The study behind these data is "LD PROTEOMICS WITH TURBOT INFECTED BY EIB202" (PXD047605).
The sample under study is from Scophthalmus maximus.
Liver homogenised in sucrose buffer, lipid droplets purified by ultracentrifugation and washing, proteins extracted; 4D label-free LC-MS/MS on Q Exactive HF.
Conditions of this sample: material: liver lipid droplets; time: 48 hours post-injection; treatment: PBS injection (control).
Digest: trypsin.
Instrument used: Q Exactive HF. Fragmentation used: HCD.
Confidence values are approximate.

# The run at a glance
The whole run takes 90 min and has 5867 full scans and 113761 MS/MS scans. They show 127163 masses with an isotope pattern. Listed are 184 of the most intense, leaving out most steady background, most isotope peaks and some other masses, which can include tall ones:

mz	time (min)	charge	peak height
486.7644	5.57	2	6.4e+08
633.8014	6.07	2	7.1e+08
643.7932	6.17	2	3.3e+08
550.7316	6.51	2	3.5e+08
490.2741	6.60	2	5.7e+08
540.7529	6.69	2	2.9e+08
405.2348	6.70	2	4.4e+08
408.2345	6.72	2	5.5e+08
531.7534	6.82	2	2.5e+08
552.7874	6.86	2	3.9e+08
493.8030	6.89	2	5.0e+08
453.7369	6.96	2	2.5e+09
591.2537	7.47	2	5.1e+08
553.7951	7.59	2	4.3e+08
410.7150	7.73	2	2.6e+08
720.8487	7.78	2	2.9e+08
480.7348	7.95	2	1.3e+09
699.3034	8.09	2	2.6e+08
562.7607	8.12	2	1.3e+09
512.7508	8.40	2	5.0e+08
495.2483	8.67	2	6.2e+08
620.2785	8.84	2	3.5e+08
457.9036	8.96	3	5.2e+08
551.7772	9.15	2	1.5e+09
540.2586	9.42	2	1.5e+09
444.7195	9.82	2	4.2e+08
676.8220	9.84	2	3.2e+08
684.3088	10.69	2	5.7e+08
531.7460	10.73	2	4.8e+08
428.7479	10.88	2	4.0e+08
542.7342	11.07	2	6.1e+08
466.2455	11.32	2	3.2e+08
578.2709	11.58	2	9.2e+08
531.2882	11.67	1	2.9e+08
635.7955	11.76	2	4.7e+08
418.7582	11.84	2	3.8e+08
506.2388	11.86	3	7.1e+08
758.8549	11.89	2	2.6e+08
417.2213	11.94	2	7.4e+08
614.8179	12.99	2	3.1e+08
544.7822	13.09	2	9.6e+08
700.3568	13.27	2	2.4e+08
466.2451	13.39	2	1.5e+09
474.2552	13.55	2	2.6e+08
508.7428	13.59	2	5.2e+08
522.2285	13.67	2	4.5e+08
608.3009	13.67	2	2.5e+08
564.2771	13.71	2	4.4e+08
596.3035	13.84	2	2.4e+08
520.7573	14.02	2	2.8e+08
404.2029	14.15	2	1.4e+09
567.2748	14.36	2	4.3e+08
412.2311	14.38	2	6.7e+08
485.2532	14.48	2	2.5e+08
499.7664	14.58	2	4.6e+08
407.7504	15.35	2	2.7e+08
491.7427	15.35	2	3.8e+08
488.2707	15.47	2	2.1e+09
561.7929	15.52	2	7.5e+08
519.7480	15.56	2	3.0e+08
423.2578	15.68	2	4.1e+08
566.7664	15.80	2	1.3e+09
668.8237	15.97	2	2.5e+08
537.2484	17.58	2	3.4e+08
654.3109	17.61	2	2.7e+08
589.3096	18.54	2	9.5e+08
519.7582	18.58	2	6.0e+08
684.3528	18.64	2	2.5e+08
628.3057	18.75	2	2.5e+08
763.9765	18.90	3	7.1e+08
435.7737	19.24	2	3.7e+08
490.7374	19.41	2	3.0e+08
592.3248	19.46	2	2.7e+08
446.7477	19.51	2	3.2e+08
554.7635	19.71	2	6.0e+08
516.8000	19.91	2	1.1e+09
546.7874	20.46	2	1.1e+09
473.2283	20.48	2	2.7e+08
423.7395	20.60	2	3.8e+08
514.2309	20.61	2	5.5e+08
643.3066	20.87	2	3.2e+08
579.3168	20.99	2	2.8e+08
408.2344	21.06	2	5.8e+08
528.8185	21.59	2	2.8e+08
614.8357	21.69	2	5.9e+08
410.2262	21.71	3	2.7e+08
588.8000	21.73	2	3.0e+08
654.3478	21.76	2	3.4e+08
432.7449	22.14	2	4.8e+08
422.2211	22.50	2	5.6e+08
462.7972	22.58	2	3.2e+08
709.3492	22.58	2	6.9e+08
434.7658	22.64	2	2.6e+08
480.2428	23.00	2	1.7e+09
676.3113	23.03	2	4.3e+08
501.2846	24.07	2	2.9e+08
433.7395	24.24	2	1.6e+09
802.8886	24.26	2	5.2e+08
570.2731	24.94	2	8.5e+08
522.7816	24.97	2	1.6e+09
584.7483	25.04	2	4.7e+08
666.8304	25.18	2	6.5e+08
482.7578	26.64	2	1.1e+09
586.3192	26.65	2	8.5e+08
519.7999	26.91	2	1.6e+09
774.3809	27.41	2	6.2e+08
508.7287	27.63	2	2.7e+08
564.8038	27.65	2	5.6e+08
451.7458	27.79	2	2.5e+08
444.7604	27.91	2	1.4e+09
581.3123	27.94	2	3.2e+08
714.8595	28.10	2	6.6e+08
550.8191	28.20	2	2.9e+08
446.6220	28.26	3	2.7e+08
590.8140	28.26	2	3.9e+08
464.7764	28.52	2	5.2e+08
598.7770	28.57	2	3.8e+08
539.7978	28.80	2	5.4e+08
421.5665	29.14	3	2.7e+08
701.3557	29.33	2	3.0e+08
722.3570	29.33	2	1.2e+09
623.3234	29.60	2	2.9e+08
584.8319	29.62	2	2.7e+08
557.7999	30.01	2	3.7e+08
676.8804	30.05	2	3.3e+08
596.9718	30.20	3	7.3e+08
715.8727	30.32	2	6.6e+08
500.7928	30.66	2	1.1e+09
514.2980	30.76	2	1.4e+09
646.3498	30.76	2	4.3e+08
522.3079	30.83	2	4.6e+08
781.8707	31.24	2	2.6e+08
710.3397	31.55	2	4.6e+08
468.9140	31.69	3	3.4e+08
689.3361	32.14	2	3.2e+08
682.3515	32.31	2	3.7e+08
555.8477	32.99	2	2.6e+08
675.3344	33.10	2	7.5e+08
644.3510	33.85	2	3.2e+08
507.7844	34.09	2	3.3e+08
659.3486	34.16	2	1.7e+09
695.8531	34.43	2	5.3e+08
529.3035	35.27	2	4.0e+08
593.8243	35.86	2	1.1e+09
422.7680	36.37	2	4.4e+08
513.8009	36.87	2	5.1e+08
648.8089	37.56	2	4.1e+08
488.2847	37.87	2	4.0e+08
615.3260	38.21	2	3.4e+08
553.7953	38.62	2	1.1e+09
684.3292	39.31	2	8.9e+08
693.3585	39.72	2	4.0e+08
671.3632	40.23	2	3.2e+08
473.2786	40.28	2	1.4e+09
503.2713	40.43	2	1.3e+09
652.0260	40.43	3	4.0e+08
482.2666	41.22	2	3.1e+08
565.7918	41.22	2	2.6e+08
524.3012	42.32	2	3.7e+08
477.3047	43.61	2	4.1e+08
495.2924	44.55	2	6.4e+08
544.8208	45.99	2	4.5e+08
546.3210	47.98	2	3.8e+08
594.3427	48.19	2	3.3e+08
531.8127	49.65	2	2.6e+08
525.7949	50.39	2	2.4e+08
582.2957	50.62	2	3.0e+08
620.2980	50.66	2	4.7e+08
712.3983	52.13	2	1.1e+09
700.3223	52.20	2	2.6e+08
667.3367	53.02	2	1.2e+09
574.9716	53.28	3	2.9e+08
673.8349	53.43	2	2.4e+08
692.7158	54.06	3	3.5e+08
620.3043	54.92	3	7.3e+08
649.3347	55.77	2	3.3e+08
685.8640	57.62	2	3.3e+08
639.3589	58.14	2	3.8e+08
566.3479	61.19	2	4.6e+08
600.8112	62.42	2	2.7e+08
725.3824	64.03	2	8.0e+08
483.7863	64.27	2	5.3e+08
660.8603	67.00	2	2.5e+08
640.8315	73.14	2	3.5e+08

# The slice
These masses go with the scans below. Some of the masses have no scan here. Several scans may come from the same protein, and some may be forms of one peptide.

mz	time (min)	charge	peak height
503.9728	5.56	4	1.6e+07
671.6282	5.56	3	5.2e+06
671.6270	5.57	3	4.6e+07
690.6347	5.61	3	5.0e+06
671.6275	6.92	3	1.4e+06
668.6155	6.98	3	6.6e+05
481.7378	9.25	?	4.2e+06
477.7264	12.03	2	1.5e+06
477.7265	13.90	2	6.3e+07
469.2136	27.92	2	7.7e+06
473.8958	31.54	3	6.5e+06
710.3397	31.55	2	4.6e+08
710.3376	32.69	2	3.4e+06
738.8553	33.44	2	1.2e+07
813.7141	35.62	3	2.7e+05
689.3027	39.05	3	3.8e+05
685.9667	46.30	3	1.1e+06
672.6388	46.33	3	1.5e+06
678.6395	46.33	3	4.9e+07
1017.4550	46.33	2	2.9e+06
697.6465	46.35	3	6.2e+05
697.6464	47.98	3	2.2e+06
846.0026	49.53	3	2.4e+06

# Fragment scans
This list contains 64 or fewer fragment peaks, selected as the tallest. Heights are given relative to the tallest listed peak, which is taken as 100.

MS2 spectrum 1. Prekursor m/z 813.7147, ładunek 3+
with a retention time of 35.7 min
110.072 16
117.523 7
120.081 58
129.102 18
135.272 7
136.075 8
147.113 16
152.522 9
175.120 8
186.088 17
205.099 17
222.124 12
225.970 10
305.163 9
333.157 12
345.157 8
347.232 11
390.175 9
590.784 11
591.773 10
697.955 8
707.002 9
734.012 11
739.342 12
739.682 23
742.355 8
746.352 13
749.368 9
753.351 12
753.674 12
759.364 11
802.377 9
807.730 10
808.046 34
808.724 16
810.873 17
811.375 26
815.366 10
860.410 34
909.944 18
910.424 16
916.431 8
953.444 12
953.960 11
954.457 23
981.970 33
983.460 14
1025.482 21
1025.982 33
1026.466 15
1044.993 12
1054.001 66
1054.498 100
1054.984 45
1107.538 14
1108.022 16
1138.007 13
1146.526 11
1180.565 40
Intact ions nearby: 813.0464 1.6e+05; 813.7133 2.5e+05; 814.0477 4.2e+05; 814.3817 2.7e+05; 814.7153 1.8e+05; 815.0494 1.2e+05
Marked peaks:
- 110.072: imm H
- 120.081: imm F
- 129.102: y1-H2O
- 147.113: y1
- 186.088: int GQ
- 205.099: b2
- 305.163: a3
- 333.157: b3
- 347.232: y3
- 390.175: b4
- 590.784: y10 2+
- 746.352: y13 2+
- 802.377: b9-NH3
- 808.046: precursor-NH3 3+
- 810.873: y14 2+
- 811.375: y14 2+ isotope
- 860.410: y15 2+
- 909.944: y16 2+
- 953.444: y17 2+
- 981.970: y18 2+
- 1025.482: y19 2+
- 1025.982: y19 2+ isotope
- 1044.993: y20-H2O 2+
- 1054.001: y20 2+
- 1054.498: y20 2+ isotope
- 1138.007: b22-H2O 2+
- 1146.526: y22 2+
- 1180.565: y10
Assignment: FGQGSGSVVESSHPC[Carbamidomethyl]FDNVTSLK 0.99
Protein: Soluble scavenger receptor cysteine-rich domain-containing protein SSC5D (SMAX5B_008157, A0A2U9CTD0)

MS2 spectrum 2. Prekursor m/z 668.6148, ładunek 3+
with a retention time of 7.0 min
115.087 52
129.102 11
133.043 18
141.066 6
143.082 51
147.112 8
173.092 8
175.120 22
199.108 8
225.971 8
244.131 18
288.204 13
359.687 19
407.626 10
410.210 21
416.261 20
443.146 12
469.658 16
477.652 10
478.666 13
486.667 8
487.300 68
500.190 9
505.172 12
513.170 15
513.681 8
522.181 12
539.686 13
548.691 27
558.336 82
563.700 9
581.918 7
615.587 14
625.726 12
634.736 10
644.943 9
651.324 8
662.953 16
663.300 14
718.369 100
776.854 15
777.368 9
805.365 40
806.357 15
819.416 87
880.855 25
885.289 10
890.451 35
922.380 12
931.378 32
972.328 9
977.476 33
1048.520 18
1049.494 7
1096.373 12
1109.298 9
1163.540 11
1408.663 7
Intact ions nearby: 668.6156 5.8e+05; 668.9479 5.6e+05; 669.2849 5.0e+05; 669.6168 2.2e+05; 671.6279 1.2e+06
Marked peaks:
- 115.087: a2
- 133.043: imm C(cam)
- 143.082: b2
- 173.092: int AT
- 175.120: y1
- 244.131: b3
- 288.204: y2
- 359.687: y6 2+
- 410.210: y7 2+
- 416.261: y3
- 469.658: b9-H2O 2+
- 478.666: b9 2+
- 487.300: y4
- 505.172: b10-H2O 2+
- 548.691: b11-H2O 2+
- 558.336: y5
- 634.736: b13-H2O 2+
- 718.369: y6
- 776.854: y14 2+
- 805.365: y15 2+
- 819.416: y7
- 880.855: y16 2+
- 890.451: y8
- 922.380: y17-H2O 2+
- 931.378: y17 2+
- 977.476: y9
- 1048.520: y10
- 1096.373: b11-H2O
- 1163.540: y11
Assignment: AATC[Trioxidation]GHDHDASATC[Carbamidomethyl]AAQLR 0.90
Protein: Soluble scavenger receptor cysteine-rich domain-containing protein SSC5D (SMAX5B_008157, A0A2U9CTD0)

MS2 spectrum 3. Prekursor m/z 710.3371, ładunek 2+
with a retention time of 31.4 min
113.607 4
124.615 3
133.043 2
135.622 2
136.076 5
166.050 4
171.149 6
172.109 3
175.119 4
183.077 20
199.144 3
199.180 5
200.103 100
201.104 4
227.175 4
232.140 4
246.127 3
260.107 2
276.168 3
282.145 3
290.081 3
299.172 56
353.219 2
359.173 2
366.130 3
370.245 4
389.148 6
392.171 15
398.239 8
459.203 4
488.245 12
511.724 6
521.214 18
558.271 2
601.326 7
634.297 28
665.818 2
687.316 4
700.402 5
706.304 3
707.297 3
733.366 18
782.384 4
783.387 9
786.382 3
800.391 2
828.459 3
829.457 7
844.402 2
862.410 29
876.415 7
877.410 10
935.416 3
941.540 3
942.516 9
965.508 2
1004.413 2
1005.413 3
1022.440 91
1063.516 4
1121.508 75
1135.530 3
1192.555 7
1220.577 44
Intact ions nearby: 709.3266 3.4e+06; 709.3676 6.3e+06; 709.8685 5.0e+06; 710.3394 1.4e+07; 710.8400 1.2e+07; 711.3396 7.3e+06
Marked peaks:
- 133.043: imm C(cam)
- 171.149: int VV-CO
- 172.109: a2
- 175.119: y1
- 183.077: b2-NH3
- 199.144: int VV
- 200.103: b2
- 201.104: b2 isotope
- 232.140: y2
- 260.107: int VC[Carbamidomethyl]
- 282.145: b3-NH3
- 290.081: int C[Carbamidomethyl]E
- 299.172: b3
- 359.173: int VVC[Carbamidomethyl]
- 370.245: a4
- 389.148: int VC[Carbamidomethyl]E
- 392.171: y3
- 398.239: b4
- 511.724: y8 2+
- 521.214: y4
- 558.271: b5
- 634.297: y5
- 665.818: y11-H2O 2+
- 687.316: b6
- 733.366: y6
- 786.382: b7
- 844.402: y7-H2O
- 862.410: y7
- 1005.413: y8-NH3
- 1022.440: y8
- 1121.508: y9
- 1220.577: y10
Assignment: AQVVC[Carbamidomethyl]EVLEC[Carbamidomethyl]GR 0.99
Protein: Soluble scavenger receptor cysteine-rich domain-containing protein SSC5D (SMAX5B_008157, A0A2U9CTD0)
Likely co-fragmented peptide: VTEM[Oxidation]LQVLPSER/2 at m/z 709.37, with y4 488.245, y6 700.402, y7 828.459, y8 941.540

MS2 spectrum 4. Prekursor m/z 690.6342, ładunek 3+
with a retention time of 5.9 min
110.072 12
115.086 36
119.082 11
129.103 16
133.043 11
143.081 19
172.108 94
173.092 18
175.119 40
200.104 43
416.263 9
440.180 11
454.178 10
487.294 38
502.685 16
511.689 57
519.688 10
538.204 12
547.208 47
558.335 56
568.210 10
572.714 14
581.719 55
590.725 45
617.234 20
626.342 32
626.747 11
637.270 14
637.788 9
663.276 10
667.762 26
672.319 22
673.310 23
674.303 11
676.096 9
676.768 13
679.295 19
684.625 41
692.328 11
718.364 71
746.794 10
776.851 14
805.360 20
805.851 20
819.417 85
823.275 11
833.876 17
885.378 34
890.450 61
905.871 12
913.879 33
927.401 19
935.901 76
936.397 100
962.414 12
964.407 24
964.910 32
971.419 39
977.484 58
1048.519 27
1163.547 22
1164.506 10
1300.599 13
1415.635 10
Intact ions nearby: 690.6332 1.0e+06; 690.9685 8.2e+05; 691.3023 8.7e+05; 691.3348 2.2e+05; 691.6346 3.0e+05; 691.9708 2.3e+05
Relative to scan 2, the neutral mass is about 66.06 Da heavier. Shared peaks include scan 2's y6, y7, y8, y9, y10, y11, y14 2+ and y15 2+. Shifted by that mass, divided by the ion's charge: scan 2's b9 2+ to 511.689.
Marked peaks:
- 110.072: imm H
- 115.086: int AA-CO
- 133.043: imm C(cam)
- 143.081: int AA
- 172.108: a2
- 173.092: int AT
- 175.119: y1
- 200.104: b2
- 416.263: y3
- 454.178: b8 2+
- 487.294: y4
- 502.685: b9-H2O 2+
- 511.689: b9 2+
- 538.204: b10-H2O 2+
- 547.208: b10 2+
- 558.335: y5
- 581.719: b11-H2O 2+
- 590.725: b11 2+
- 617.234: b12-H2O 2+
- 667.762: b13-H2O 2+
- 676.768: b13 2+
- 684.625: precursor-H2O 3+
- 718.364: y6
- 776.851: y14 2+
- 805.360: y15 2+
- 819.417: y7
- 885.378: y16 2+
- 890.450: y8
- 935.901: y17 2+
- 936.397: y17 2+ isotope
- 962.414: y18-H2O 2+
- 971.419: y18 2+
- 977.484: y9
- 1048.519: y10
- 1163.547: y11
- 1300.599: y12
- 1415.635: y13
Assignment: [Carbamidomethyl]-AATC[Carbamidomethyl]GHDHDASATC[Carbamidomethyl]AAQLR 0.85
Protein: Soluble scavenger receptor cysteine-rich domain-containing protein SSC5D (SMAX5B_008157, A0A2U9CTD0)

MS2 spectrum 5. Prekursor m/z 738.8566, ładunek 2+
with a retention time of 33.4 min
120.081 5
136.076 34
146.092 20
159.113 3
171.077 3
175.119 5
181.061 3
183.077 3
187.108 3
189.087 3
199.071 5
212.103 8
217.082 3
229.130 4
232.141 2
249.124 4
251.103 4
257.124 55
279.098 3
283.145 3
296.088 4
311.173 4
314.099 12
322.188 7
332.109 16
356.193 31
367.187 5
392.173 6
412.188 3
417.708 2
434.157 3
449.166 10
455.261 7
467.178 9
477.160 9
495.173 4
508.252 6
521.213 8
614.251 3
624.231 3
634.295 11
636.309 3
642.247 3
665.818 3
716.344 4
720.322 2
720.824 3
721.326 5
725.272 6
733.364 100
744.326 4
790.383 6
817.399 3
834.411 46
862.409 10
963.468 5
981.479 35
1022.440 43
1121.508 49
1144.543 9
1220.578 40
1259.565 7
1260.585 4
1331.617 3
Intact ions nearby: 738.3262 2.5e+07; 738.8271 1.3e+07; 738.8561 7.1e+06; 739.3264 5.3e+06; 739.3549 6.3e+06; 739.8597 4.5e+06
Marked peaks:
- 175.119: y1
- 229.130: a2
- 232.141: y2
- 257.124: b2
- 356.193: b3
- 367.187: y6 2+
- 392.173: y3
- 455.261: b4
- 521.213: y4
- 634.295: y5
- 665.818: y11-H2O 2+
- 716.344: y6-NH3
- 733.364: y6
- 862.409: y7
- 1022.440: y8
- 1121.508: y9
- 1220.578: y10
- 1331.617: y11-NH3
Assignment: [Carbamidomethyl]-AQVVC[Carbamidomethyl]EVLEC[Carbamidomethyl]GR 0.40
Protein: Soluble scavenger receptor cysteine-rich domain-containing protein SSC5D (SMAX5B_008157, A0A2U9CTD0), if the peptide is right

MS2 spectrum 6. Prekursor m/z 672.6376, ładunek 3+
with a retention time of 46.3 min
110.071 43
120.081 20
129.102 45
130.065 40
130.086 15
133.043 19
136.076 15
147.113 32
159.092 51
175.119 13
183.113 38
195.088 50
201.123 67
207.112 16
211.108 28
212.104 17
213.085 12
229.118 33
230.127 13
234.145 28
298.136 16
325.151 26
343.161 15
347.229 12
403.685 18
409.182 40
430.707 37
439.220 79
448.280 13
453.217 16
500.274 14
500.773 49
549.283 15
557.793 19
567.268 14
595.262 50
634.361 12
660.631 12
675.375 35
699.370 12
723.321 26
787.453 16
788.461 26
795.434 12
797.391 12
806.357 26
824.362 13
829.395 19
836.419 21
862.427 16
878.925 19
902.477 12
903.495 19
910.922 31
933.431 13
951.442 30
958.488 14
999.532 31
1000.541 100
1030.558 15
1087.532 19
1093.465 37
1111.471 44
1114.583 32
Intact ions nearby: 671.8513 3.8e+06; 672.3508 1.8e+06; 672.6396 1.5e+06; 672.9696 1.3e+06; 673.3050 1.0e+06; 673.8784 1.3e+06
Marked peaks:
- 110.071: imm H
- 129.102: y1-H2O
- 130.086: y1-NH3
- 133.043: imm C(cam)
- 147.113: y1
- 159.092: imm W
- 195.088: b2
- 234.145: y2
- 298.136: b5 2+
- 347.229: y3
- 403.685: b7 2+
- 409.182: b4
- 448.280: y4
- 453.217: b8 2+
- 567.268: a5
- 595.262: b5
- 634.361: y5
- 723.321: b6
- 806.357: b7
- 836.419: y7
- 933.431: y8-H2O
- 951.442: y8
- 1093.465: y9-H2O
- 1111.471: y9
Assignment: HGDVWQT[Dehydrated]VC[Carbamidomethyl]DSDWTLSK 0.80
Protein: Soluble scavenger receptor cysteine-rich domain-containing protein SSC5D (SMAX5B_008157, A0A2U9CTD0), if the peptide is right

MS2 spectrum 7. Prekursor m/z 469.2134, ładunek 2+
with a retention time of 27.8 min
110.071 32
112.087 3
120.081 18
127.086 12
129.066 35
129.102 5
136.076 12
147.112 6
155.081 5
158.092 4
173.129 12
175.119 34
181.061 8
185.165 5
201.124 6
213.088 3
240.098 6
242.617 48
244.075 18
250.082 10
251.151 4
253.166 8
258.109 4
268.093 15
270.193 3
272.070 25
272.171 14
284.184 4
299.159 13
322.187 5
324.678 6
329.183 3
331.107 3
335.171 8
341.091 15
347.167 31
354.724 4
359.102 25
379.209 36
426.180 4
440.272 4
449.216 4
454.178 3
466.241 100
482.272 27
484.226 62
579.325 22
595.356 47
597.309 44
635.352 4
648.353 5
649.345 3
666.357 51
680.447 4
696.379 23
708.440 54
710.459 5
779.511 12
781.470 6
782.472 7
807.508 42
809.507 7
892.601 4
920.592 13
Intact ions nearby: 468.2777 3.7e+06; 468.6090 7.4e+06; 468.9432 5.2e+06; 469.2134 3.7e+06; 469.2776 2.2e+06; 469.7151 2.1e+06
Marked peaks:
- 112.087: imm R-NH3
- 120.081: imm F
- 158.092: y1-NH3
- 175.119: y1
- 244.075: a2
- 272.070: b2
- 322.187: y2
- 324.678: y6-H2O 2+
- 331.107: a3
- 341.091: b3-H2O
- 359.102: b3
- 379.209: y3
- 449.216: y4-NH3
- 454.178: b4-H2O
- 466.241: y4
- 579.325: y5
- 666.357: y6
Assignment: [Gln->pyro-Glu]-QC[Carbamidomethyl]SLSGFR 0.99
Protein: Soluble scavenger receptor cysteine-rich domain-containing protein SSC5D (SMAX5B_008157, A0A2U9CTD0)
Likely co-fragmented peptide: LRPDILVIHGDR/3 at m/z 468.61, with b2 270.193, y3 347.167, b4 482.272, y4 484.226, b5 595.356, y5 597.309, y6 696.379, b6 708.440, b7 807.508, b8 920.592

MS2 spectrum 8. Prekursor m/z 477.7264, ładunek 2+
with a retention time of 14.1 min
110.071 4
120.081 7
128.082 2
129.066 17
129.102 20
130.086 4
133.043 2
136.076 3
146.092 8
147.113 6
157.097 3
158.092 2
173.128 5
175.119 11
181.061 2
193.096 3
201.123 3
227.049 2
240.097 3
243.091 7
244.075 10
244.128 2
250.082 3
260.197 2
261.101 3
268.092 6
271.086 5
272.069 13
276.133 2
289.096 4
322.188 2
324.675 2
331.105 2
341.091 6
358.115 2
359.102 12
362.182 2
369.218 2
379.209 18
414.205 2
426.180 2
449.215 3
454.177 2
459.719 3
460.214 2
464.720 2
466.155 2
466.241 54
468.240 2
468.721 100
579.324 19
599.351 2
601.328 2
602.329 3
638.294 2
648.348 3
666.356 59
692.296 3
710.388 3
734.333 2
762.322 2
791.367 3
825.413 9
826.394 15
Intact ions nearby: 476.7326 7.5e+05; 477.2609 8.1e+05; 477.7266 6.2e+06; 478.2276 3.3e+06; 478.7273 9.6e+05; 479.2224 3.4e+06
Relative to scan 7, the neutral mass is about 17.03 Da heavier. Recurring here: that scan's y1, y2, y3, y4, y5 and y6. Moved by the same mass: scan 7's b2 to 289.096.
Marked peaks:
- 120.081: imm F
- 133.043: imm C(cam)
- 158.092: y1-NH3
- 173.128: int SL-CO
- 175.119: y1
- 201.123: int SL
- 261.101: a2
- 271.086: b2-H2O
- 272.069: b2-NH3
- 289.096: b2
- 322.188: y2
- 324.675: y6-H2O 2+
- 358.115: b3-H2O
- 359.102: b3-NH3
- 362.182: y3-NH3
- 379.209: y3
- 449.215: y4-NH3
- 466.241: y4
- 468.721: precursor-H2O 2+
- 579.324: y5
- 648.348: y6-H2O
- 666.356: y6
- 762.322: b7-H2O
- 826.394: y7
Assignment: QC[Carbamidomethyl]SLSGFR 0.99
Protein: Soluble scavenger receptor cysteine-rich domain-containing protein SSC5D (SMAX5B_008157, A0A2U9CTD0)

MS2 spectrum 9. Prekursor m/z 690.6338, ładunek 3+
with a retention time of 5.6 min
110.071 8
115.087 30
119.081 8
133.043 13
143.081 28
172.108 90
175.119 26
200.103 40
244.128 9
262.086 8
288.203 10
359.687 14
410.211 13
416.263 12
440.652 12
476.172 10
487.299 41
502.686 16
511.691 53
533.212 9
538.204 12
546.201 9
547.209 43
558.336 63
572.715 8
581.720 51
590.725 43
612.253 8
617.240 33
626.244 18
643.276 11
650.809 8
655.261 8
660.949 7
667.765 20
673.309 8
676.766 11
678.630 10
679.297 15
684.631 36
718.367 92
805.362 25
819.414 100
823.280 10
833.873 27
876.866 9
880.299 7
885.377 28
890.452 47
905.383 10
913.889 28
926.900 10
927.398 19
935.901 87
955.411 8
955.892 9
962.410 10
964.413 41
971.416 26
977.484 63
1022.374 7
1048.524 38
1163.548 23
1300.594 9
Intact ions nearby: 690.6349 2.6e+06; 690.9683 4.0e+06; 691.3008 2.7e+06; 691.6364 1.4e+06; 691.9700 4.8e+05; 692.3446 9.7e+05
Marked peaks:
- 110.071: imm H
- 115.087: a2
- 133.043: imm C(cam)
- 143.081: b2
- 172.108: int AQ-CO
- 175.119: y1
- 200.103: int AQ
- 244.128: b3
- 262.086: int TC[Carbamidomethyl]
- 288.203: y2
- 359.687: y6 2+
- 410.211: y7 2+
- 416.263: y3
- 487.299: y4
- 502.686: b9-H2O 2+
- 511.691: b9 2+
- 538.204: b10-H2O 2+
- 547.209: b10 2+
- 558.336: y5
- 581.720: b11-H2O 2+
- 590.725: b11 2+
- 617.240: b12-H2O 2+
- 626.244: b12 2+
- 643.276: y17 3+
- 650.809: y12 2+
- 655.261: b6
- 667.765: b13-H2O 2+
- 676.766: b13 2+
- 684.631: precursor-H2O 3+
- 718.367: y6
- 805.362: y14 2+
- 819.414: y7
- 833.873: y15 2+
- 890.452: y8
- 913.889: y16 2+
- 955.411: y17-H2O 2+
- 955.892: y17-NH3 2+
- 964.413: y17 2+
- 977.484: y9
- 1022.374: b9
- 1048.524: y10
- 1163.548: y11
Assignment: AATC[Carbamidomethyl]GH[Carbamidomethyl]DHDASATC[Carbamidomethyl]AAQLR 0.40; else [Carbamidomethyl]-AATC[Carbamidomethyl]GHDHDASATC[Carbamidomethyl]AAQLR 0.30
Same sequence; the site is what is uncertain.
Protein: Soluble scavenger receptor cysteine-rich domain-containing protein SSC5D (SMAX5B_008157, A0A2U9CTD0), if the peptide is right

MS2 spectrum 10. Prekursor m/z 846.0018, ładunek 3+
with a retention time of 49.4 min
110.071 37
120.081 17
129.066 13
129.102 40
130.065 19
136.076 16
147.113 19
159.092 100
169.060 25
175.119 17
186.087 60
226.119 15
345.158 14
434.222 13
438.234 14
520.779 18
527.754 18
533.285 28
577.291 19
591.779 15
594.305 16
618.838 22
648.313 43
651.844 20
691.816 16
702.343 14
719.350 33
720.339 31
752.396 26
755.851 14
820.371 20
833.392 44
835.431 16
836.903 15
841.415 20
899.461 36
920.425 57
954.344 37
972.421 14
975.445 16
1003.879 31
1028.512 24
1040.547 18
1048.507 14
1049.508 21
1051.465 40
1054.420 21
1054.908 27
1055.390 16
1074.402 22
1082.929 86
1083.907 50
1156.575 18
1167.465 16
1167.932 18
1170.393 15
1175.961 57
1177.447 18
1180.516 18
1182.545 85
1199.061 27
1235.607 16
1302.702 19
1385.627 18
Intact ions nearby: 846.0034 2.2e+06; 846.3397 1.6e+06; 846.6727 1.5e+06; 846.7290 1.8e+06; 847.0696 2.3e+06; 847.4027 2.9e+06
Marked peaks:
- 159.092: imm W
- 169.060: b2-NH3
- 175.119: y1
- 186.087: b2
- 345.158: int WGT
- 434.222: y3
- 533.285: y4
- 648.313: y5
- 719.350: y6
- 833.392: y7
- 920.425: y8
- 954.344: y15 2+
- 1003.879: y16 2+
- 1051.465: y9
- 1054.420: y17 2+
- 1074.402: y18-NH3 2+
- 1082.929: y18 2+
- 1175.961: y19 2+
- 1180.516: y10
Assignment: GQWGTVC[Carbamidomethyl]DDEWEMSNADVVC[Carbamidomethyl]R + a sodium ion in place of a proton (+21.982 Da) (site open) 0.90
Protein: Soluble scavenger receptor cysteine-rich domain-containing protein SSC5D (SMAX5B_008157, A0A2U9CTD0)

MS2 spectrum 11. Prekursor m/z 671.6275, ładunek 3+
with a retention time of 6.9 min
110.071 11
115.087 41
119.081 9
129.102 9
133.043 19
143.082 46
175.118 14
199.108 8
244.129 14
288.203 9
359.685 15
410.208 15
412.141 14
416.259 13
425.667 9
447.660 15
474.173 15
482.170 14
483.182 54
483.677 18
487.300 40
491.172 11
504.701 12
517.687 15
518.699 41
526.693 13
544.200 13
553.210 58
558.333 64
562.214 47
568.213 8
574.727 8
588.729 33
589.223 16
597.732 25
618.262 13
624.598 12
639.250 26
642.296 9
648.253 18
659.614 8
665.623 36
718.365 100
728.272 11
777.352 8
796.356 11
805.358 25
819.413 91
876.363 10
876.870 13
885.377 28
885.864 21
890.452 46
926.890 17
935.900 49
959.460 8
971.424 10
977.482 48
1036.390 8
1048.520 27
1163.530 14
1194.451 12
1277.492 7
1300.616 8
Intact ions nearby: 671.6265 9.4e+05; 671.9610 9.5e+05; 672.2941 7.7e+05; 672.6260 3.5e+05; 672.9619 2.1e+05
Relative to scan 4, the neutral mass is about 57.02 Da lighter. The peaks in common include scan 4's y8, y9, y10, y12, y15 2+, y16 2+, y17 2+ and y18 2+. Shifted by that mass, divided by the ion's charge: scan 4's b2 to 143.082, b8 2+ to 425.667, b9 2+ to 483.182, b10 2+ to 518.699, b11 2+ to 562.214.
Marked peaks:
- 110.071: imm H
- 115.087: a2
- 133.043: imm C(cam)
- 143.082: b2
- 175.118: y1
- 244.129: b3
- 288.203: y2
- 359.685: y6 2+
- 410.208: y7 2+
- 416.259: y3
- 425.667: b8 2+
- 474.173: b9-H2O 2+
- 483.182: b9 2+
- 487.300: y4
- 518.699: b10 2+
- 553.210: b11-H2O 2+
- 558.333: y5
- 562.214: b11 2+
- 588.729: b12-H2O 2+
- 597.732: b12 2+
- 639.250: b13-H2O 2+
- 642.296: y12-NH3 2+
- 648.253: b13 2+
- 665.623: precursor-H2O 3+
- 718.365: y6
- 728.272: b14 2+
- 796.356: y15-H2O 2+
- 805.358: y15 2+
- 819.413: y7
- 876.363: y16-H2O 2+
- 876.870: y16-NH3 2+
- 885.377: y16 2+
- 890.452: y8
- 926.890: y17-H2O 2+
- 935.900: y17 2+
- 971.424: y18 2+
- 977.482: y9
- 1036.390: b10
- 1048.520: y10
- 1194.451: b12
- 1277.492: b13-H2O
- 1300.616: y12
Assignment: AATC[Carbamidomethyl]GHDHDASATC[Carbamidomethyl]AAQLR 0.99
Protein: Soluble scavenger receptor cysteine-rich domain-containing protein SSC5D (SMAX5B_008157, A0A2U9CTD0)

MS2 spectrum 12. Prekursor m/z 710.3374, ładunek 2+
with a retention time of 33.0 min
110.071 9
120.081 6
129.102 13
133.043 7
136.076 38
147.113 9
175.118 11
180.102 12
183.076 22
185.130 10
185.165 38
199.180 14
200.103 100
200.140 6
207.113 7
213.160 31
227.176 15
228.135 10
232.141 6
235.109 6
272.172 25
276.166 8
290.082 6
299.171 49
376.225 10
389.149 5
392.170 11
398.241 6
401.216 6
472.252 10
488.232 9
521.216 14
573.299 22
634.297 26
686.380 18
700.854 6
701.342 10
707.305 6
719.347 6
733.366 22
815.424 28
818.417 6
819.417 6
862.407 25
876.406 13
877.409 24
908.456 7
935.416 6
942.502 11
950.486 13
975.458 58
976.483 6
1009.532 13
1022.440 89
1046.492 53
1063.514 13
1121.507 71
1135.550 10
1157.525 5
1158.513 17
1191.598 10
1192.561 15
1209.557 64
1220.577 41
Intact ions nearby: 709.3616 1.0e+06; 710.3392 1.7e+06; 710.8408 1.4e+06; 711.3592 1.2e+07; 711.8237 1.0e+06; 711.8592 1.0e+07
The same precursor as scan 3, but 2 min later. Shared peaks include scan 3's y3, y4, y5, y6, y7, y8, y9 and y10.
Marked peaks:
- 133.043: imm C(cam)
- 175.118: y1
- 183.076: b2-NH3
- 185.165: int VL-CO
- 200.103: b2
- 200.140: int QV-CO
- 213.160: int VL
- 228.135: int QV
- 232.141: y2
- 290.082: int C[Carbamidomethyl]E
- 299.171: b3
- 389.149: int VC[Carbamidomethyl]E
- 392.170: y3
- 398.241: b4
- 521.216: y4
- 634.297: y5
- 701.342: precursor-H2O 2+
- 733.366: y6
- 862.407: y7
- 1022.440: y8
- 1121.507: y9
- 1220.577: y10
Assignment: AQVVC[Carbamidomethyl]EVLEC[Carbamidomethyl]GR 0.99
Protein: Soluble scavenger receptor cysteine-rich domain-containing protein SSC5D (SMAX5B_008157, A0A2U9CTD0)

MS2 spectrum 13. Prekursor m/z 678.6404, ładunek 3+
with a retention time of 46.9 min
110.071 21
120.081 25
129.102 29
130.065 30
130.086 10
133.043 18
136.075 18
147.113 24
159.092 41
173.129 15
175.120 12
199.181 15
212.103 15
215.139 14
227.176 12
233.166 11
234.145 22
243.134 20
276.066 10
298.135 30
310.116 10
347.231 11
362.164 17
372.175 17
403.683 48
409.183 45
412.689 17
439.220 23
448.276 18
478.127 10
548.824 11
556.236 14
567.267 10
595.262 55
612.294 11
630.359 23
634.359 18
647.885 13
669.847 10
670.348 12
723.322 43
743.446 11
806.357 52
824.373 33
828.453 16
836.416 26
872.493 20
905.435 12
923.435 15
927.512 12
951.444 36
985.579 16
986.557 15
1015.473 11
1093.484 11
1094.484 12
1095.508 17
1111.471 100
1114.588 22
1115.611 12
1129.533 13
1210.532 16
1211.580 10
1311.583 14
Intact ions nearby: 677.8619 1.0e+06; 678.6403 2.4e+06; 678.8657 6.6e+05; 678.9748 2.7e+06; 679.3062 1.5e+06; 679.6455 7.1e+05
Marked peaks:
- 110.071: imm H
- 129.102: y1-H2O
- 130.086: y1-NH3
- 133.043: imm C(cam)
- 147.113: y1
- 159.092: imm W
- 215.139: int TL
- 234.145: y2
- 276.066: int C[Carbamidomethyl]D
- 298.135: b5 2+
- 310.116: b3
- 347.231: y3
- 362.164: b6 2+
- 403.683: b7-H2O 2+
- 409.183: b4
- 412.689: b7 2+
- 448.276: y4
- 478.127: int C[Carbamidomethyl]DSD
- 556.236: y9 2+
- 567.267: a5
- 595.262: b5
- 634.359: y5
- 723.322: b6
- 806.357: b7-H2O
- 824.373: b7
- 836.416: y7
- 905.435: b8-H2O
- 923.435: b8
- 951.444: y8
- 1111.471: y9
- 1210.532: y10
- 1311.583: y11
Assignment: HGDVWQTVC[Carbamidomethyl]DSDWTLSK 0.99
Protein: Soluble scavenger receptor cysteine-rich domain-containing protein SSC5D (SMAX5B_008157, A0A2U9CTD0)

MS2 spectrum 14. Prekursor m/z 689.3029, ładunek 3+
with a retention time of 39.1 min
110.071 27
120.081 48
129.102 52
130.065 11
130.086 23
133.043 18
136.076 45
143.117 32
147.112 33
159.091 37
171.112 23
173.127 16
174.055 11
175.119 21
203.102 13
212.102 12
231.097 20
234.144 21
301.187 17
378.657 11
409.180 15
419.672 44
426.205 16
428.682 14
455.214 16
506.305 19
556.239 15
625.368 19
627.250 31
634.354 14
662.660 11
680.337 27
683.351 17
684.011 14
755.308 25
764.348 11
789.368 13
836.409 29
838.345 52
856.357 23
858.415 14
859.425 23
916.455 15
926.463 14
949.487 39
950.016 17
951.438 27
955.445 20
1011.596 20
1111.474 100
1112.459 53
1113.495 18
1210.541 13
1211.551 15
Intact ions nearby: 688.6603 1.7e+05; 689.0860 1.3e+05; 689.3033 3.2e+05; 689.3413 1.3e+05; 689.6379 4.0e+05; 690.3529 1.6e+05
Against scan 13, the neutral mass is about 31.99 Da heavier. Shared peaks include that scan's y1, y2, y5, y7, y8, y9, y9 2+ and y10. Moved by the same mass, divided by the ion's charge: that scan's b5 to 627.250, b6 to 755.308, b7 to 856.357, b7 2+ to 428.682.
Marked peaks:
- 110.071: imm H
- 129.102: y1-H2O
- 130.086: y1-NH3
- 133.043: imm C(cam)
- 147.112: y1
- 159.091: imm W
- 234.144: y2
- 409.180: b4
- 419.672: b7-H2O 2+
- 428.682: b7 2+
- 556.239: y9 2+
- 627.250: b5
- 634.354: y5
- 755.308: b6
- 836.409: y7
- 838.345: b7-H2O
- 856.357: b7
- 951.438: y8
- 1111.474: y9
- 1210.541: y10
- 1211.551: y10 isotope
Assignment: HGDVW[Dioxidation]QTVC[Carbamidomethyl]DSDWTLSK 0.90
Protein: Soluble scavenger receptor cysteine-rich domain-containing protein SSC5D (SMAX5B_008157, A0A2U9CTD0)

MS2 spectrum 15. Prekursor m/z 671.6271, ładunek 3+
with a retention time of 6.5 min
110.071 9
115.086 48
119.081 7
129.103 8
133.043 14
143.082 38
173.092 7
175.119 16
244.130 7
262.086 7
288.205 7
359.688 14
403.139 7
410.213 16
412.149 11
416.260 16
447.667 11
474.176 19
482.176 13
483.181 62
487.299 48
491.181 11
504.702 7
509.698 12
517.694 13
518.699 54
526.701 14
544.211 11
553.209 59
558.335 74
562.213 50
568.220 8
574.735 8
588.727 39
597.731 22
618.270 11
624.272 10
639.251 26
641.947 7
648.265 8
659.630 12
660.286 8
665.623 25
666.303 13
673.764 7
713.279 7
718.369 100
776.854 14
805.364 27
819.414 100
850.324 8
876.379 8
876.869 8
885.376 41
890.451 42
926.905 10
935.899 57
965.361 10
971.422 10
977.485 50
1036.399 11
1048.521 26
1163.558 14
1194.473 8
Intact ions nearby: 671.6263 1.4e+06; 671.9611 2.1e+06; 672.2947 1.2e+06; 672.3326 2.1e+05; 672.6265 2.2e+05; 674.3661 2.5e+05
Same precursor as scan 11 and at about the same time. Recurring here: scan 11's y7 2+, y8, y9, y10, y15 2+, y16 2+, y17 2+ and y18 2+.
Marked peaks:
- 110.071: imm H
- 115.086: a2
- 133.043: imm C(cam)
- 143.082: b2
- 173.092: int AT
- 175.119: y1
- 244.130: b3
- 262.086: int TC[Carbamidomethyl]
- 288.205: y2
- 359.688: y6 2+
- 410.213: y7 2+
- 416.260: y3
- 474.176: b9-H2O 2+
- 483.181: b9 2+
- 487.299: y4
- 509.698: b10-H2O 2+
- 518.699: b10 2+
- 553.209: b11-H2O 2+
- 558.335: y5
- 562.213: b11 2+
- 588.727: b12-H2O 2+
- 597.731: b12 2+
- 624.272: y17 3+
- 639.251: b13-H2O 2+
- 648.265: b13 2+
- 665.623: precursor-H2O 3+
- 713.279: b7
- 718.369: y6
- 776.854: y14 2+
- 805.364: y15 2+
- 819.414: y7
- 850.324: b8
- 876.379: y16-H2O 2+
- 876.869: y16-NH3 2+
- 885.376: y16 2+
- 890.451: y8
- 926.905: y17-H2O 2+
- 935.899: y17 2+
- 965.361: b9
- 971.422: y18 2+
- 977.485: y9
- 1036.399: b10
- 1048.521: y10
- 1163.558: y11
- 1194.473: b12
Assignment: AATC[Carbamidomethyl]GHDHDASATC[Carbamidomethyl]AAQLR 0.99
Protein: Soluble scavenger receptor cysteine-rich domain-containing protein SSC5D (SMAX5B_008157, A0A2U9CTD0)

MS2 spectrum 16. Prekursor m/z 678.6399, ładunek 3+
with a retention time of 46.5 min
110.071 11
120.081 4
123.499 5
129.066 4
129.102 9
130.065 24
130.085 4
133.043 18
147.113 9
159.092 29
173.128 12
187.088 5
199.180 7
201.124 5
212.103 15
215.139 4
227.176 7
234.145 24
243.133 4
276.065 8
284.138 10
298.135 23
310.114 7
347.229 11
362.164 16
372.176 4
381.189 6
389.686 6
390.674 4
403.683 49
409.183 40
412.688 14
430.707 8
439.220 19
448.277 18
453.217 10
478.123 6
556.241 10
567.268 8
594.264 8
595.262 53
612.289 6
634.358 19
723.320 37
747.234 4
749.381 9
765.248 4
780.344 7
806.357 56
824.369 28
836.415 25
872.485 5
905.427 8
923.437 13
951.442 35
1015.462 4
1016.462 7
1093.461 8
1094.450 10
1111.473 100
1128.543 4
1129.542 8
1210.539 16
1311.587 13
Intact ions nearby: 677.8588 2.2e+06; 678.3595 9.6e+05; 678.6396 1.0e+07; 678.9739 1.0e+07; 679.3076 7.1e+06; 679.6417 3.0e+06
The same precursor as scan 13 and at about the same time. The peaks in common include scan 13's y4, y5, y7, y8, y9, y9 2+, y10 and y11.
Marked peaks:
- 110.071: imm H
- 129.102: y1-H2O
- 130.085: y1-NH3
- 133.043: imm C(cam)
- 147.113: y1
- 159.092: imm W
- 173.128: int TV-CO
- 201.124: int TV
- 215.139: int TL
- 234.145: y2
- 276.065: int C[Carbamidomethyl]D
- 298.135: b5 2+
- 310.114: b3
- 347.229: y3
- 362.164: b6 2+
- 381.189: a4
- 403.683: b7-H2O 2+
- 409.183: b4
- 412.688: b7 2+
- 448.277: y4
- 453.217: b8-H2O 2+
- 478.123: int C[Carbamidomethyl]DSD
- 556.241: y9 2+
- 567.268: a5
- 595.262: b5
- 634.358: y5
- 723.320: b6
- 749.381: y6
- 806.357: b7-H2O
- 824.369: b7
- 836.415: y7
- 905.427: b8-H2O
- 923.437: b8
- 951.442: y8
- 1093.461: y9-H2O
- 1094.450: y9-NH3
- 1111.473: y9
- 1210.539: y10
- 1311.587: y11
Assignment: HGDVWQTVC[Carbamidomethyl]DSDWTLSK 0.99
Protein: Soluble scavenger receptor cysteine-rich domain-containing protein SSC5D (SMAX5B_008157, A0A2U9CTD0)

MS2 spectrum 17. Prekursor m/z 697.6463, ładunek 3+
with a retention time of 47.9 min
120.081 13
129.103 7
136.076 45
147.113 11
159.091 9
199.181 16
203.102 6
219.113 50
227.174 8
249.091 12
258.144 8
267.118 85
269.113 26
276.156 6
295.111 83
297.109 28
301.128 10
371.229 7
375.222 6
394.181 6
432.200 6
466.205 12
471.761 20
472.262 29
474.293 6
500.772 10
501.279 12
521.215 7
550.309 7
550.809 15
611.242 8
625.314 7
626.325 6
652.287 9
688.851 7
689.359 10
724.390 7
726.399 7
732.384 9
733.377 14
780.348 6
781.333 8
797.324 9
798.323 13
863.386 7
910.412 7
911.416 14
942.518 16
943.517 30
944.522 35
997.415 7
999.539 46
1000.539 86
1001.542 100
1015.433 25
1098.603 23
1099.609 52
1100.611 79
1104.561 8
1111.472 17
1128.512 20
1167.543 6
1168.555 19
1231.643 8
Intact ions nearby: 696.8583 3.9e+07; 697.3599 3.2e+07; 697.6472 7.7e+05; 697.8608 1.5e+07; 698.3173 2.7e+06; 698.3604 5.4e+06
Marked peaks:
- 129.103: y1-H2O
- 147.113: y1
- 159.091: imm W
- 432.200: b7-H2O 2+
- 466.205: b4
- 652.287: b5
- 780.348: b6
- 863.386: b7-H2O
- 911.416: y15-H2O 2+
- 1111.472: y9
Assignment: [Carbamidomethyl]-HGDVWQTVC[Carbamidomethyl]DSDWTLSK 0.25; else H[Carbamidomethyl]GDVWQTVC[Carbamidomethyl]DSDWTLSK 0.10
Same sequence; the site is what is uncertain.
Protein: Soluble scavenger receptor cysteine-rich domain-containing protein SSC5D (SMAX5B_008157, A0A2U9CTD0), if the peptide is right

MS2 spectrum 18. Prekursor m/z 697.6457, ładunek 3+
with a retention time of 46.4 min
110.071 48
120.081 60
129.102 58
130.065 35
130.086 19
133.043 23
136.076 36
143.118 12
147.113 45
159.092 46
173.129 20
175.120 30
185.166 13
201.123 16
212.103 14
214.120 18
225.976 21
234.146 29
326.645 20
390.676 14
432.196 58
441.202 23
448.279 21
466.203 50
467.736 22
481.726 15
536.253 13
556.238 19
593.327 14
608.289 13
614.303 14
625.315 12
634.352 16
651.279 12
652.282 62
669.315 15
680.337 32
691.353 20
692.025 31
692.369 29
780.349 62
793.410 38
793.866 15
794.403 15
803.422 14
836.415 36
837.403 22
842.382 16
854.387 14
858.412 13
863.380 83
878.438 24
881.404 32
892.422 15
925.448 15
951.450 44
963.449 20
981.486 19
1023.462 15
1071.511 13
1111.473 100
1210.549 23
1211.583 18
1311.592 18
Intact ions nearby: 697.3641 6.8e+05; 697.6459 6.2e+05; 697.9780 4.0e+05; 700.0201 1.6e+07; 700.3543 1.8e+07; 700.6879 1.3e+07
Marked peaks:
- 110.071: imm H
- 129.102: y1-H2O
- 130.086: y1-NH3
- 133.043: imm C(cam)
- 147.113: y1
- 159.092: imm W
- 173.129: int TV-CO
- 201.123: int TV
- 234.146: y2
- 326.645: b5 2+
- 390.676: b6 2+
- 432.196: b7-H2O 2+
- 441.202: b7 2+
- 448.279: y4
- 466.203: b4
- 481.726: b8-H2O 2+
- 556.238: y9 2+
- 634.352: y5
- 652.282: b5
- 780.349: b6
- 836.415: y7
- 854.387: y14-NH3 2+
- 863.380: b7-H2O
- 881.404: b7
- 951.450: y8
- 963.449: b8-NH3
- 1111.473: y9
- 1210.549: y10
- 1311.592: y11
Assignment: H[Carbamidomethyl]GDVWQTVC[Carbamidomethyl]DSDWTLSK 0.30; else [Carbamidomethyl]-HGDVWQTVC[Carbamidomethyl]DSDWTLSK 0.30
Same sequence; the site is what is uncertain.
Protein: Soluble scavenger receptor cysteine-rich domain-containing protein SSC5D (SMAX5B_008157, A0A2U9CTD0), if the peptide is right

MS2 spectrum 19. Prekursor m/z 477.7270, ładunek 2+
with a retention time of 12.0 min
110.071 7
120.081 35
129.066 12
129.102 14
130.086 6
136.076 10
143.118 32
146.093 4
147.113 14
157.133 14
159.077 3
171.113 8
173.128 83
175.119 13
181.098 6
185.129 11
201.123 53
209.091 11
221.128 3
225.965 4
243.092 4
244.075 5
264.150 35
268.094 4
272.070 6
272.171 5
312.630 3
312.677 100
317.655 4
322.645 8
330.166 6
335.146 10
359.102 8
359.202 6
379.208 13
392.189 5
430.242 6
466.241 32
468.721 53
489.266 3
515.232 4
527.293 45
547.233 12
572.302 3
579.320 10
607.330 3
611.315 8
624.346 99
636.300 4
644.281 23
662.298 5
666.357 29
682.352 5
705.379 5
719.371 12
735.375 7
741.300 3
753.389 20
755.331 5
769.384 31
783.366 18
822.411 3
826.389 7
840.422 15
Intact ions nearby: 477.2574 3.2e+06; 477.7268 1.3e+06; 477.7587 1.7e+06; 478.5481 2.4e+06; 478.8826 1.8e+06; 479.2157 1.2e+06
Same precursor as scan 8, but 2 min earlier. The peaks in common include scan 8's y1, y3, y4, y5, y6 and y7.
Marked peaks:
- 120.081: imm F
- 175.119: y1
- 272.070: b2-NH3
- 359.102: b3-NH3
- 379.208: y3
- 466.241: y4
- 468.721: precursor-H2O 2+
- 579.320: y5
- 666.357: y6
- 826.389: y7
Assignment: QC[Carbamidomethyl]SLSGFR 0.99
Protein: Soluble scavenger receptor cysteine-rich domain-containing protein SSC5D (SMAX5B_008157, A0A2U9CTD0)
Likely co-fragmented peptide: C[Carbamidomethyl]KEPFQPPDC[Carbamidomethyl]R/3 at m/z 478.55, with b4 515.232, y4 547.233, y5 644.281, b5 662.298

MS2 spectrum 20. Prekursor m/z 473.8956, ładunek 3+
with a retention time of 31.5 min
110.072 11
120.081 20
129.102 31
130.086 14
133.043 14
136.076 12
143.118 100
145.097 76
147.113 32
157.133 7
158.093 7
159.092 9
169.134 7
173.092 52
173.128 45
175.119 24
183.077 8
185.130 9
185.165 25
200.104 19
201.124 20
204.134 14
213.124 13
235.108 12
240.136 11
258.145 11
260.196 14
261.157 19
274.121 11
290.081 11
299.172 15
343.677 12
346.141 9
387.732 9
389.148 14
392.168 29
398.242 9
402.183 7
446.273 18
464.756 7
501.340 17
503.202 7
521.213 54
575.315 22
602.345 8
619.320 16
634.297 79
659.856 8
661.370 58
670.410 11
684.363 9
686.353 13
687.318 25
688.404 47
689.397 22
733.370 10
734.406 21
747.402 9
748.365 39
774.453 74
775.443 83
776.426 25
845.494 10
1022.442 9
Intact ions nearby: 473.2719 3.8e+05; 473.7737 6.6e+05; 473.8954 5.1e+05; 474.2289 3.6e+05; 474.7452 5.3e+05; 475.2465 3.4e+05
The same neutral mass as scan 12, at another charge. The peaks in common include that scan's b3, b4, y1, y3, y4, y5, y6 and y8.
Marked peaks:
- 133.043: imm C(cam)
- 158.093: y1-NH3
- 175.119: y1
- 183.077: b2-NH3
- 200.104: b2
- 299.172: b3
- 389.148: int VC[Carbamidomethyl]E
- 392.168: y3
- 398.242: b4
- 503.202: y4-H2O
- 521.213: y4
- 634.297: y5
- 687.318: b6
- 733.370: y6
- 1022.442: y8
Assignment: AQVVC[Carbamidomethyl]EVLEC[Carbamidomethyl]GR 0.99
Protein: Soluble scavenger receptor cysteine-rich domain-containing protein SSC5D (SMAX5B_008157, A0A2U9CTD0)

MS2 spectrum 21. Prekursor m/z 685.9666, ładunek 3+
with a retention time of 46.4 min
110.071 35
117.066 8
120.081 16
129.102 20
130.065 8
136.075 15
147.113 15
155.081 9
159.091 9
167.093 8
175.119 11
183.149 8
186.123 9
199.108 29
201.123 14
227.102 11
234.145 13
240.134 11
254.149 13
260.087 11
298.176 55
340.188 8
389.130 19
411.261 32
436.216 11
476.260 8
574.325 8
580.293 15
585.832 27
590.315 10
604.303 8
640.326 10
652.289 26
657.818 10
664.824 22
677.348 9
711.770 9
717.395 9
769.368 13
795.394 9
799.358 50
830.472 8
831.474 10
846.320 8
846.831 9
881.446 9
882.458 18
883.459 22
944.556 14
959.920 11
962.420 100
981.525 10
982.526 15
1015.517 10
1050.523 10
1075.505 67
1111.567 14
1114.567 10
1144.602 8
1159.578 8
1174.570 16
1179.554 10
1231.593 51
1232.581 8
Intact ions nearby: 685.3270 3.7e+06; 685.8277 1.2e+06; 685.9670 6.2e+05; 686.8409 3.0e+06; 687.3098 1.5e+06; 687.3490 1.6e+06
Marked peaks:
- 110.071: imm H
- 129.102: y1-H2O
- 147.113: y1
- 159.091: imm W
- 167.093: a2
- 234.145: y2
- 711.770: b12 2+
- 846.320: b14-H2O 2+
- 846.831: b14-NH3 2+
- 959.920: y16 2+
Assignment: HGDVWQTVC[Carbamidomethyl]DSDWTLSK with a sodium ion in place of a proton (+21.982 Da); the site is not settled 0.25
Protein: Soluble scavenger receptor cysteine-rich domain-containing protein SSC5D (SMAX5B_008157, A0A2U9CTD0), if the peptide is right

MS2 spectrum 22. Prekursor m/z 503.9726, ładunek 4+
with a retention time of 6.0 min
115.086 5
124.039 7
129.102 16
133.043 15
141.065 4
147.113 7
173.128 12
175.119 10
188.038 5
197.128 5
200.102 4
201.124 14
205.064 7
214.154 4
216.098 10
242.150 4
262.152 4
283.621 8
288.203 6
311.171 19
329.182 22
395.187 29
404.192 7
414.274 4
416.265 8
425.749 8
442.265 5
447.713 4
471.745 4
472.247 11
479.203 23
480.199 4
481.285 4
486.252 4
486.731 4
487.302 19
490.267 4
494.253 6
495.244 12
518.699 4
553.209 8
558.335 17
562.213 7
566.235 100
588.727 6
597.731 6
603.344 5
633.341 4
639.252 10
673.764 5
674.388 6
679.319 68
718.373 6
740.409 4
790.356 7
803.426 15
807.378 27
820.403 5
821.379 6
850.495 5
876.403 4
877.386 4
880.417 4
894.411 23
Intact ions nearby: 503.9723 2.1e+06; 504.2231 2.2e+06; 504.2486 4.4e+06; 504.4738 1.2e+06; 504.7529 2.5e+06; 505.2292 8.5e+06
Same neutral mass as scan 11, in a different charge state. Shared peaks include that scan's b11 2+, b12 2+, y1, y2, y3, y4, y5 and y6.
Marked peaks:
- 115.086: a2
- 133.043: imm C(cam)
- 175.119: y1
- 288.203: y2
- 416.265: y3
- 487.302: y4
- 518.699: b10 2+
- 553.209: b11-H2O 2+
- 558.335: y5
- 562.213: b11 2+
- 588.727: b12-H2O 2+
- 597.731: b12 2+
- 639.252: b13-H2O 2+
- 718.373: y6
Assignment: AATC[Carbamidomethyl]GHDHDASATC[Carbamidomethyl]AAQLR 0.99
Protein: Soluble scavenger receptor cysteine-rich domain-containing protein SSC5D (SMAX5B_008157, A0A2U9CTD0)
Likely co-fragmented peptide: LSQISGC[Carbamidomethyl]SR/2 at m/z 504.25, with b2 201.124, y2 262.152, b3 329.182, b4 442.265, y4 479.203, y5 566.235, y6 679.319, y7 807.378, y8 894.411

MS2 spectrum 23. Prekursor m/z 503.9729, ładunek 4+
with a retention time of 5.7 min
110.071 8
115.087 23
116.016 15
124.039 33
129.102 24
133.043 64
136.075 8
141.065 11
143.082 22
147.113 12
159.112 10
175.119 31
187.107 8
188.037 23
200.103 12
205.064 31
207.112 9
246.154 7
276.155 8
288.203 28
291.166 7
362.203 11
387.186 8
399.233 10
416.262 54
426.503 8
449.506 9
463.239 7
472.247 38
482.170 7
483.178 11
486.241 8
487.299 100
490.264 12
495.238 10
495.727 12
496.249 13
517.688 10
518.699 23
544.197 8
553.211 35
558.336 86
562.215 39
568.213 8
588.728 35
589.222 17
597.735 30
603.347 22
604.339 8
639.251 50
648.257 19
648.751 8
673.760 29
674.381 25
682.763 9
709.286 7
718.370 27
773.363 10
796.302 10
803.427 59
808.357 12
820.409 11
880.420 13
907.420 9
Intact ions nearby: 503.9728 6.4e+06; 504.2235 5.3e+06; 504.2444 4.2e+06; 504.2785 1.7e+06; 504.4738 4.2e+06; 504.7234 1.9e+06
Same precursor as scan 22 and at about the same time. The peaks in common include that scan's b11 2+, b12 2+, y1, y2, y3, y4, y5 and y6.
Marked peaks:
- 110.071: imm H
- 115.087: a2
- 133.043: imm C(cam)
- 143.082: b2
- 175.119: y1
- 200.103: int AQ
- 288.203: y2
- 399.233: y3-NH3
- 416.262: y3
- 483.178: b9 2+
- 487.299: y4
- 518.699: b10 2+
- 553.211: b11-H2O 2+
- 558.336: y5
- 562.215: b11 2+
- 588.728: b12-H2O 2+
- 597.735: b12 2+
- 639.251: b13-H2O 2+
- 648.257: b13 2+
- 718.370: y6
Assignment: AATC[Carbamidomethyl]GHDHDASATC[Carbamidomethyl]AAQLR 0.99
Protein: Soluble scavenger receptor cysteine-rich domain-containing protein SSC5D (SMAX5B_008157, A0A2U9CTD0)
Likely co-fragmented peptide: GM[Oxidation]EALQASGK/2 at m/z 504.25, with y1 147.113, b2 205.064, y3 291.166, y4 362.203, y5 490.264, y6 603.347, y7 674.381, y8 803.427

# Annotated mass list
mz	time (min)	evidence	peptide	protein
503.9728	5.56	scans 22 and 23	AATC[Carbamidomethyl]GHDHDASATC[Carbamidomethyl]AAQLR	Soluble scavenger receptor cysteine-rich domain-containing protein SSC5D (A0A2U9CTD0)
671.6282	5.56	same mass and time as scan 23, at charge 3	AATC[Carbamidomethyl]GHDHDASATC[Carbamidomethyl]AAQLR	Soluble scavenger receptor cysteine-rich domain-containing protein SSC5D (A0A2U9CTD0)
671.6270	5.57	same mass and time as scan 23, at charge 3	AATC[Carbamidomethyl]GHDHDASATC[Carbamidomethyl]AAQLR	Soluble scavenger receptor cysteine-rich domain-containing protein SSC5D (A0A2U9CTD0)
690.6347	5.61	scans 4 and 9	[Carbamidomethyl]-AATC[Carbamidomethyl]GHDHDASATC[Carbamidomethyl]AAQLR	Soluble scavenger receptor cysteine-rich domain-containing protein SSC5D (A0A2U9CTD0)
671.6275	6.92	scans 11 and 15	AATC[Carbamidomethyl]GHDHDASATC[Carbamidomethyl]AAQLR	Soluble scavenger receptor cysteine-rich domain-containing protein SSC5D (A0A2U9CTD0)
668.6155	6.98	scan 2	AATC[Trioxidation]GHDHDASATC[Carbamidomethyl]AAQLR	Soluble scavenger receptor cysteine-rich domain-containing protein SSC5D (A0A2U9CTD0)
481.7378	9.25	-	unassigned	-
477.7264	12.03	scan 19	QC[Carbamidomethyl]SLSGFR	Soluble scavenger receptor cysteine-rich domain-containing protein SSC5D (A0A2U9CTD0)
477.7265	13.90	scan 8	QC[Carbamidomethyl]SLSGFR	Soluble scavenger receptor cysteine-rich domain-containing protein SSC5D (A0A2U9CTD0)
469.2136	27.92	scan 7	[Gln->pyro-Glu]-QC[Carbamidomethyl]SLSGFR	Soluble scavenger receptor cysteine-rich domain-containing protein SSC5D (A0A2U9CTD0)
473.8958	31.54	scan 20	AQVVC[Carbamidomethyl]EVLEC[Carbamidomethyl]GR	Soluble scavenger receptor cysteine-rich domain-containing protein SSC5D (A0A2U9CTD0)
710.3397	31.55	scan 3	AQVVC[Carbamidomethyl]EVLEC[Carbamidomethyl]GR	Soluble scavenger receptor cysteine-rich domain-containing protein SSC5D (A0A2U9CTD0)
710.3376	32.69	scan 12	AQVVC[Carbamidomethyl]EVLEC[Carbamidomethyl]GR	Soluble scavenger receptor cysteine-rich domain-containing protein SSC5D (A0A2U9CTD0)
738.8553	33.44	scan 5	[Carbamidomethyl]-AQVVC[Carbamidomethyl]EVLEC[Carbamidomethyl]GR (only a guess)	Soluble scavenger receptor cysteine-rich domain-containing protein SSC5D (A0A2U9CTD0), if the peptide is right
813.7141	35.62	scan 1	FGQGSGSVVESSHPC[Carbamidomethyl]FDNVTSLK	Soluble scavenger receptor cysteine-rich domain-containing protein SSC5D (A0A2U9CTD0)
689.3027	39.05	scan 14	HGDVW[Dioxidation]QTVC[Carbamidomethyl]DSDWTLSK	Soluble scavenger receptor cysteine-rich domain-containing protein SSC5D (A0A2U9CTD0)
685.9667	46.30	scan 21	HGDVWQTVC[Carbamidomethyl]DSDWTLSK with a sodium ion in place of a proton (+21.982 Da); the site is not settled (only a guess)	Soluble scavenger receptor cysteine-rich domain-containing protein SSC5D (A0A2U9CTD0), if the peptide is right
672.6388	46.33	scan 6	HGDVWQT[Dehydrated]VC[Carbamidomethyl]DSDWTLSK (uncertain)	Soluble scavenger receptor cysteine-rich domain-containing protein SSC5D (A0A2U9CTD0), if the peptide is right
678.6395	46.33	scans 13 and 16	HGDVWQTVC[Carbamidomethyl]DSDWTLSK	Soluble scavenger receptor cysteine-rich domain-containing protein SSC5D (A0A2U9CTD0)
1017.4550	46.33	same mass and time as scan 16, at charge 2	HGDVWQTVC[Carbamidomethyl]DSDWTLSK	Soluble scavenger receptor cysteine-rich domain-containing protein SSC5D (A0A2U9CTD0)
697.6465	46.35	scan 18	H[Carbamidomethyl]GDVWQTVC[Carbamidomethyl]DSDWTLSK (only a guess)	Soluble scavenger receptor cysteine-rich domain-containing protein SSC5D (A0A2U9CTD0), if the peptide is right
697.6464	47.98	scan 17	[Carbamidomethyl]-HGDVWQTVC[Carbamidomethyl]DSDWTLSK (only a guess)	Soluble scavenger receptor cysteine-rich domain-containing protein SSC5D (A0A2U9CTD0), if the peptide is right
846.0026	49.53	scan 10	GQWGTVC[Carbamidomethyl]DDEWEMSNADVVC[Carbamidomethyl]R + a sodium ion in place of a proton (+21.982 Da) (site open)	Soluble scavenger receptor cysteine-rich domain-containing protein SSC5D (A0A2U9CTD0)

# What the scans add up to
- Scans 1, 2, 3, 4, 7, 8, 10, 11, 12, 13, 14, 15, 16, 19, 20, 22 and 23: 6 peptides of Soluble scavenger receptor cysteine-rich domain-containing protein SSC5D (SMAX5B_008157, A0A2U9CTD0). These scans cover residues 986-1014, 1024-1073 and 1091-1111 of its 1497 residues. Scans 5, 6, 9, 17, 18 and 21 may belong here too.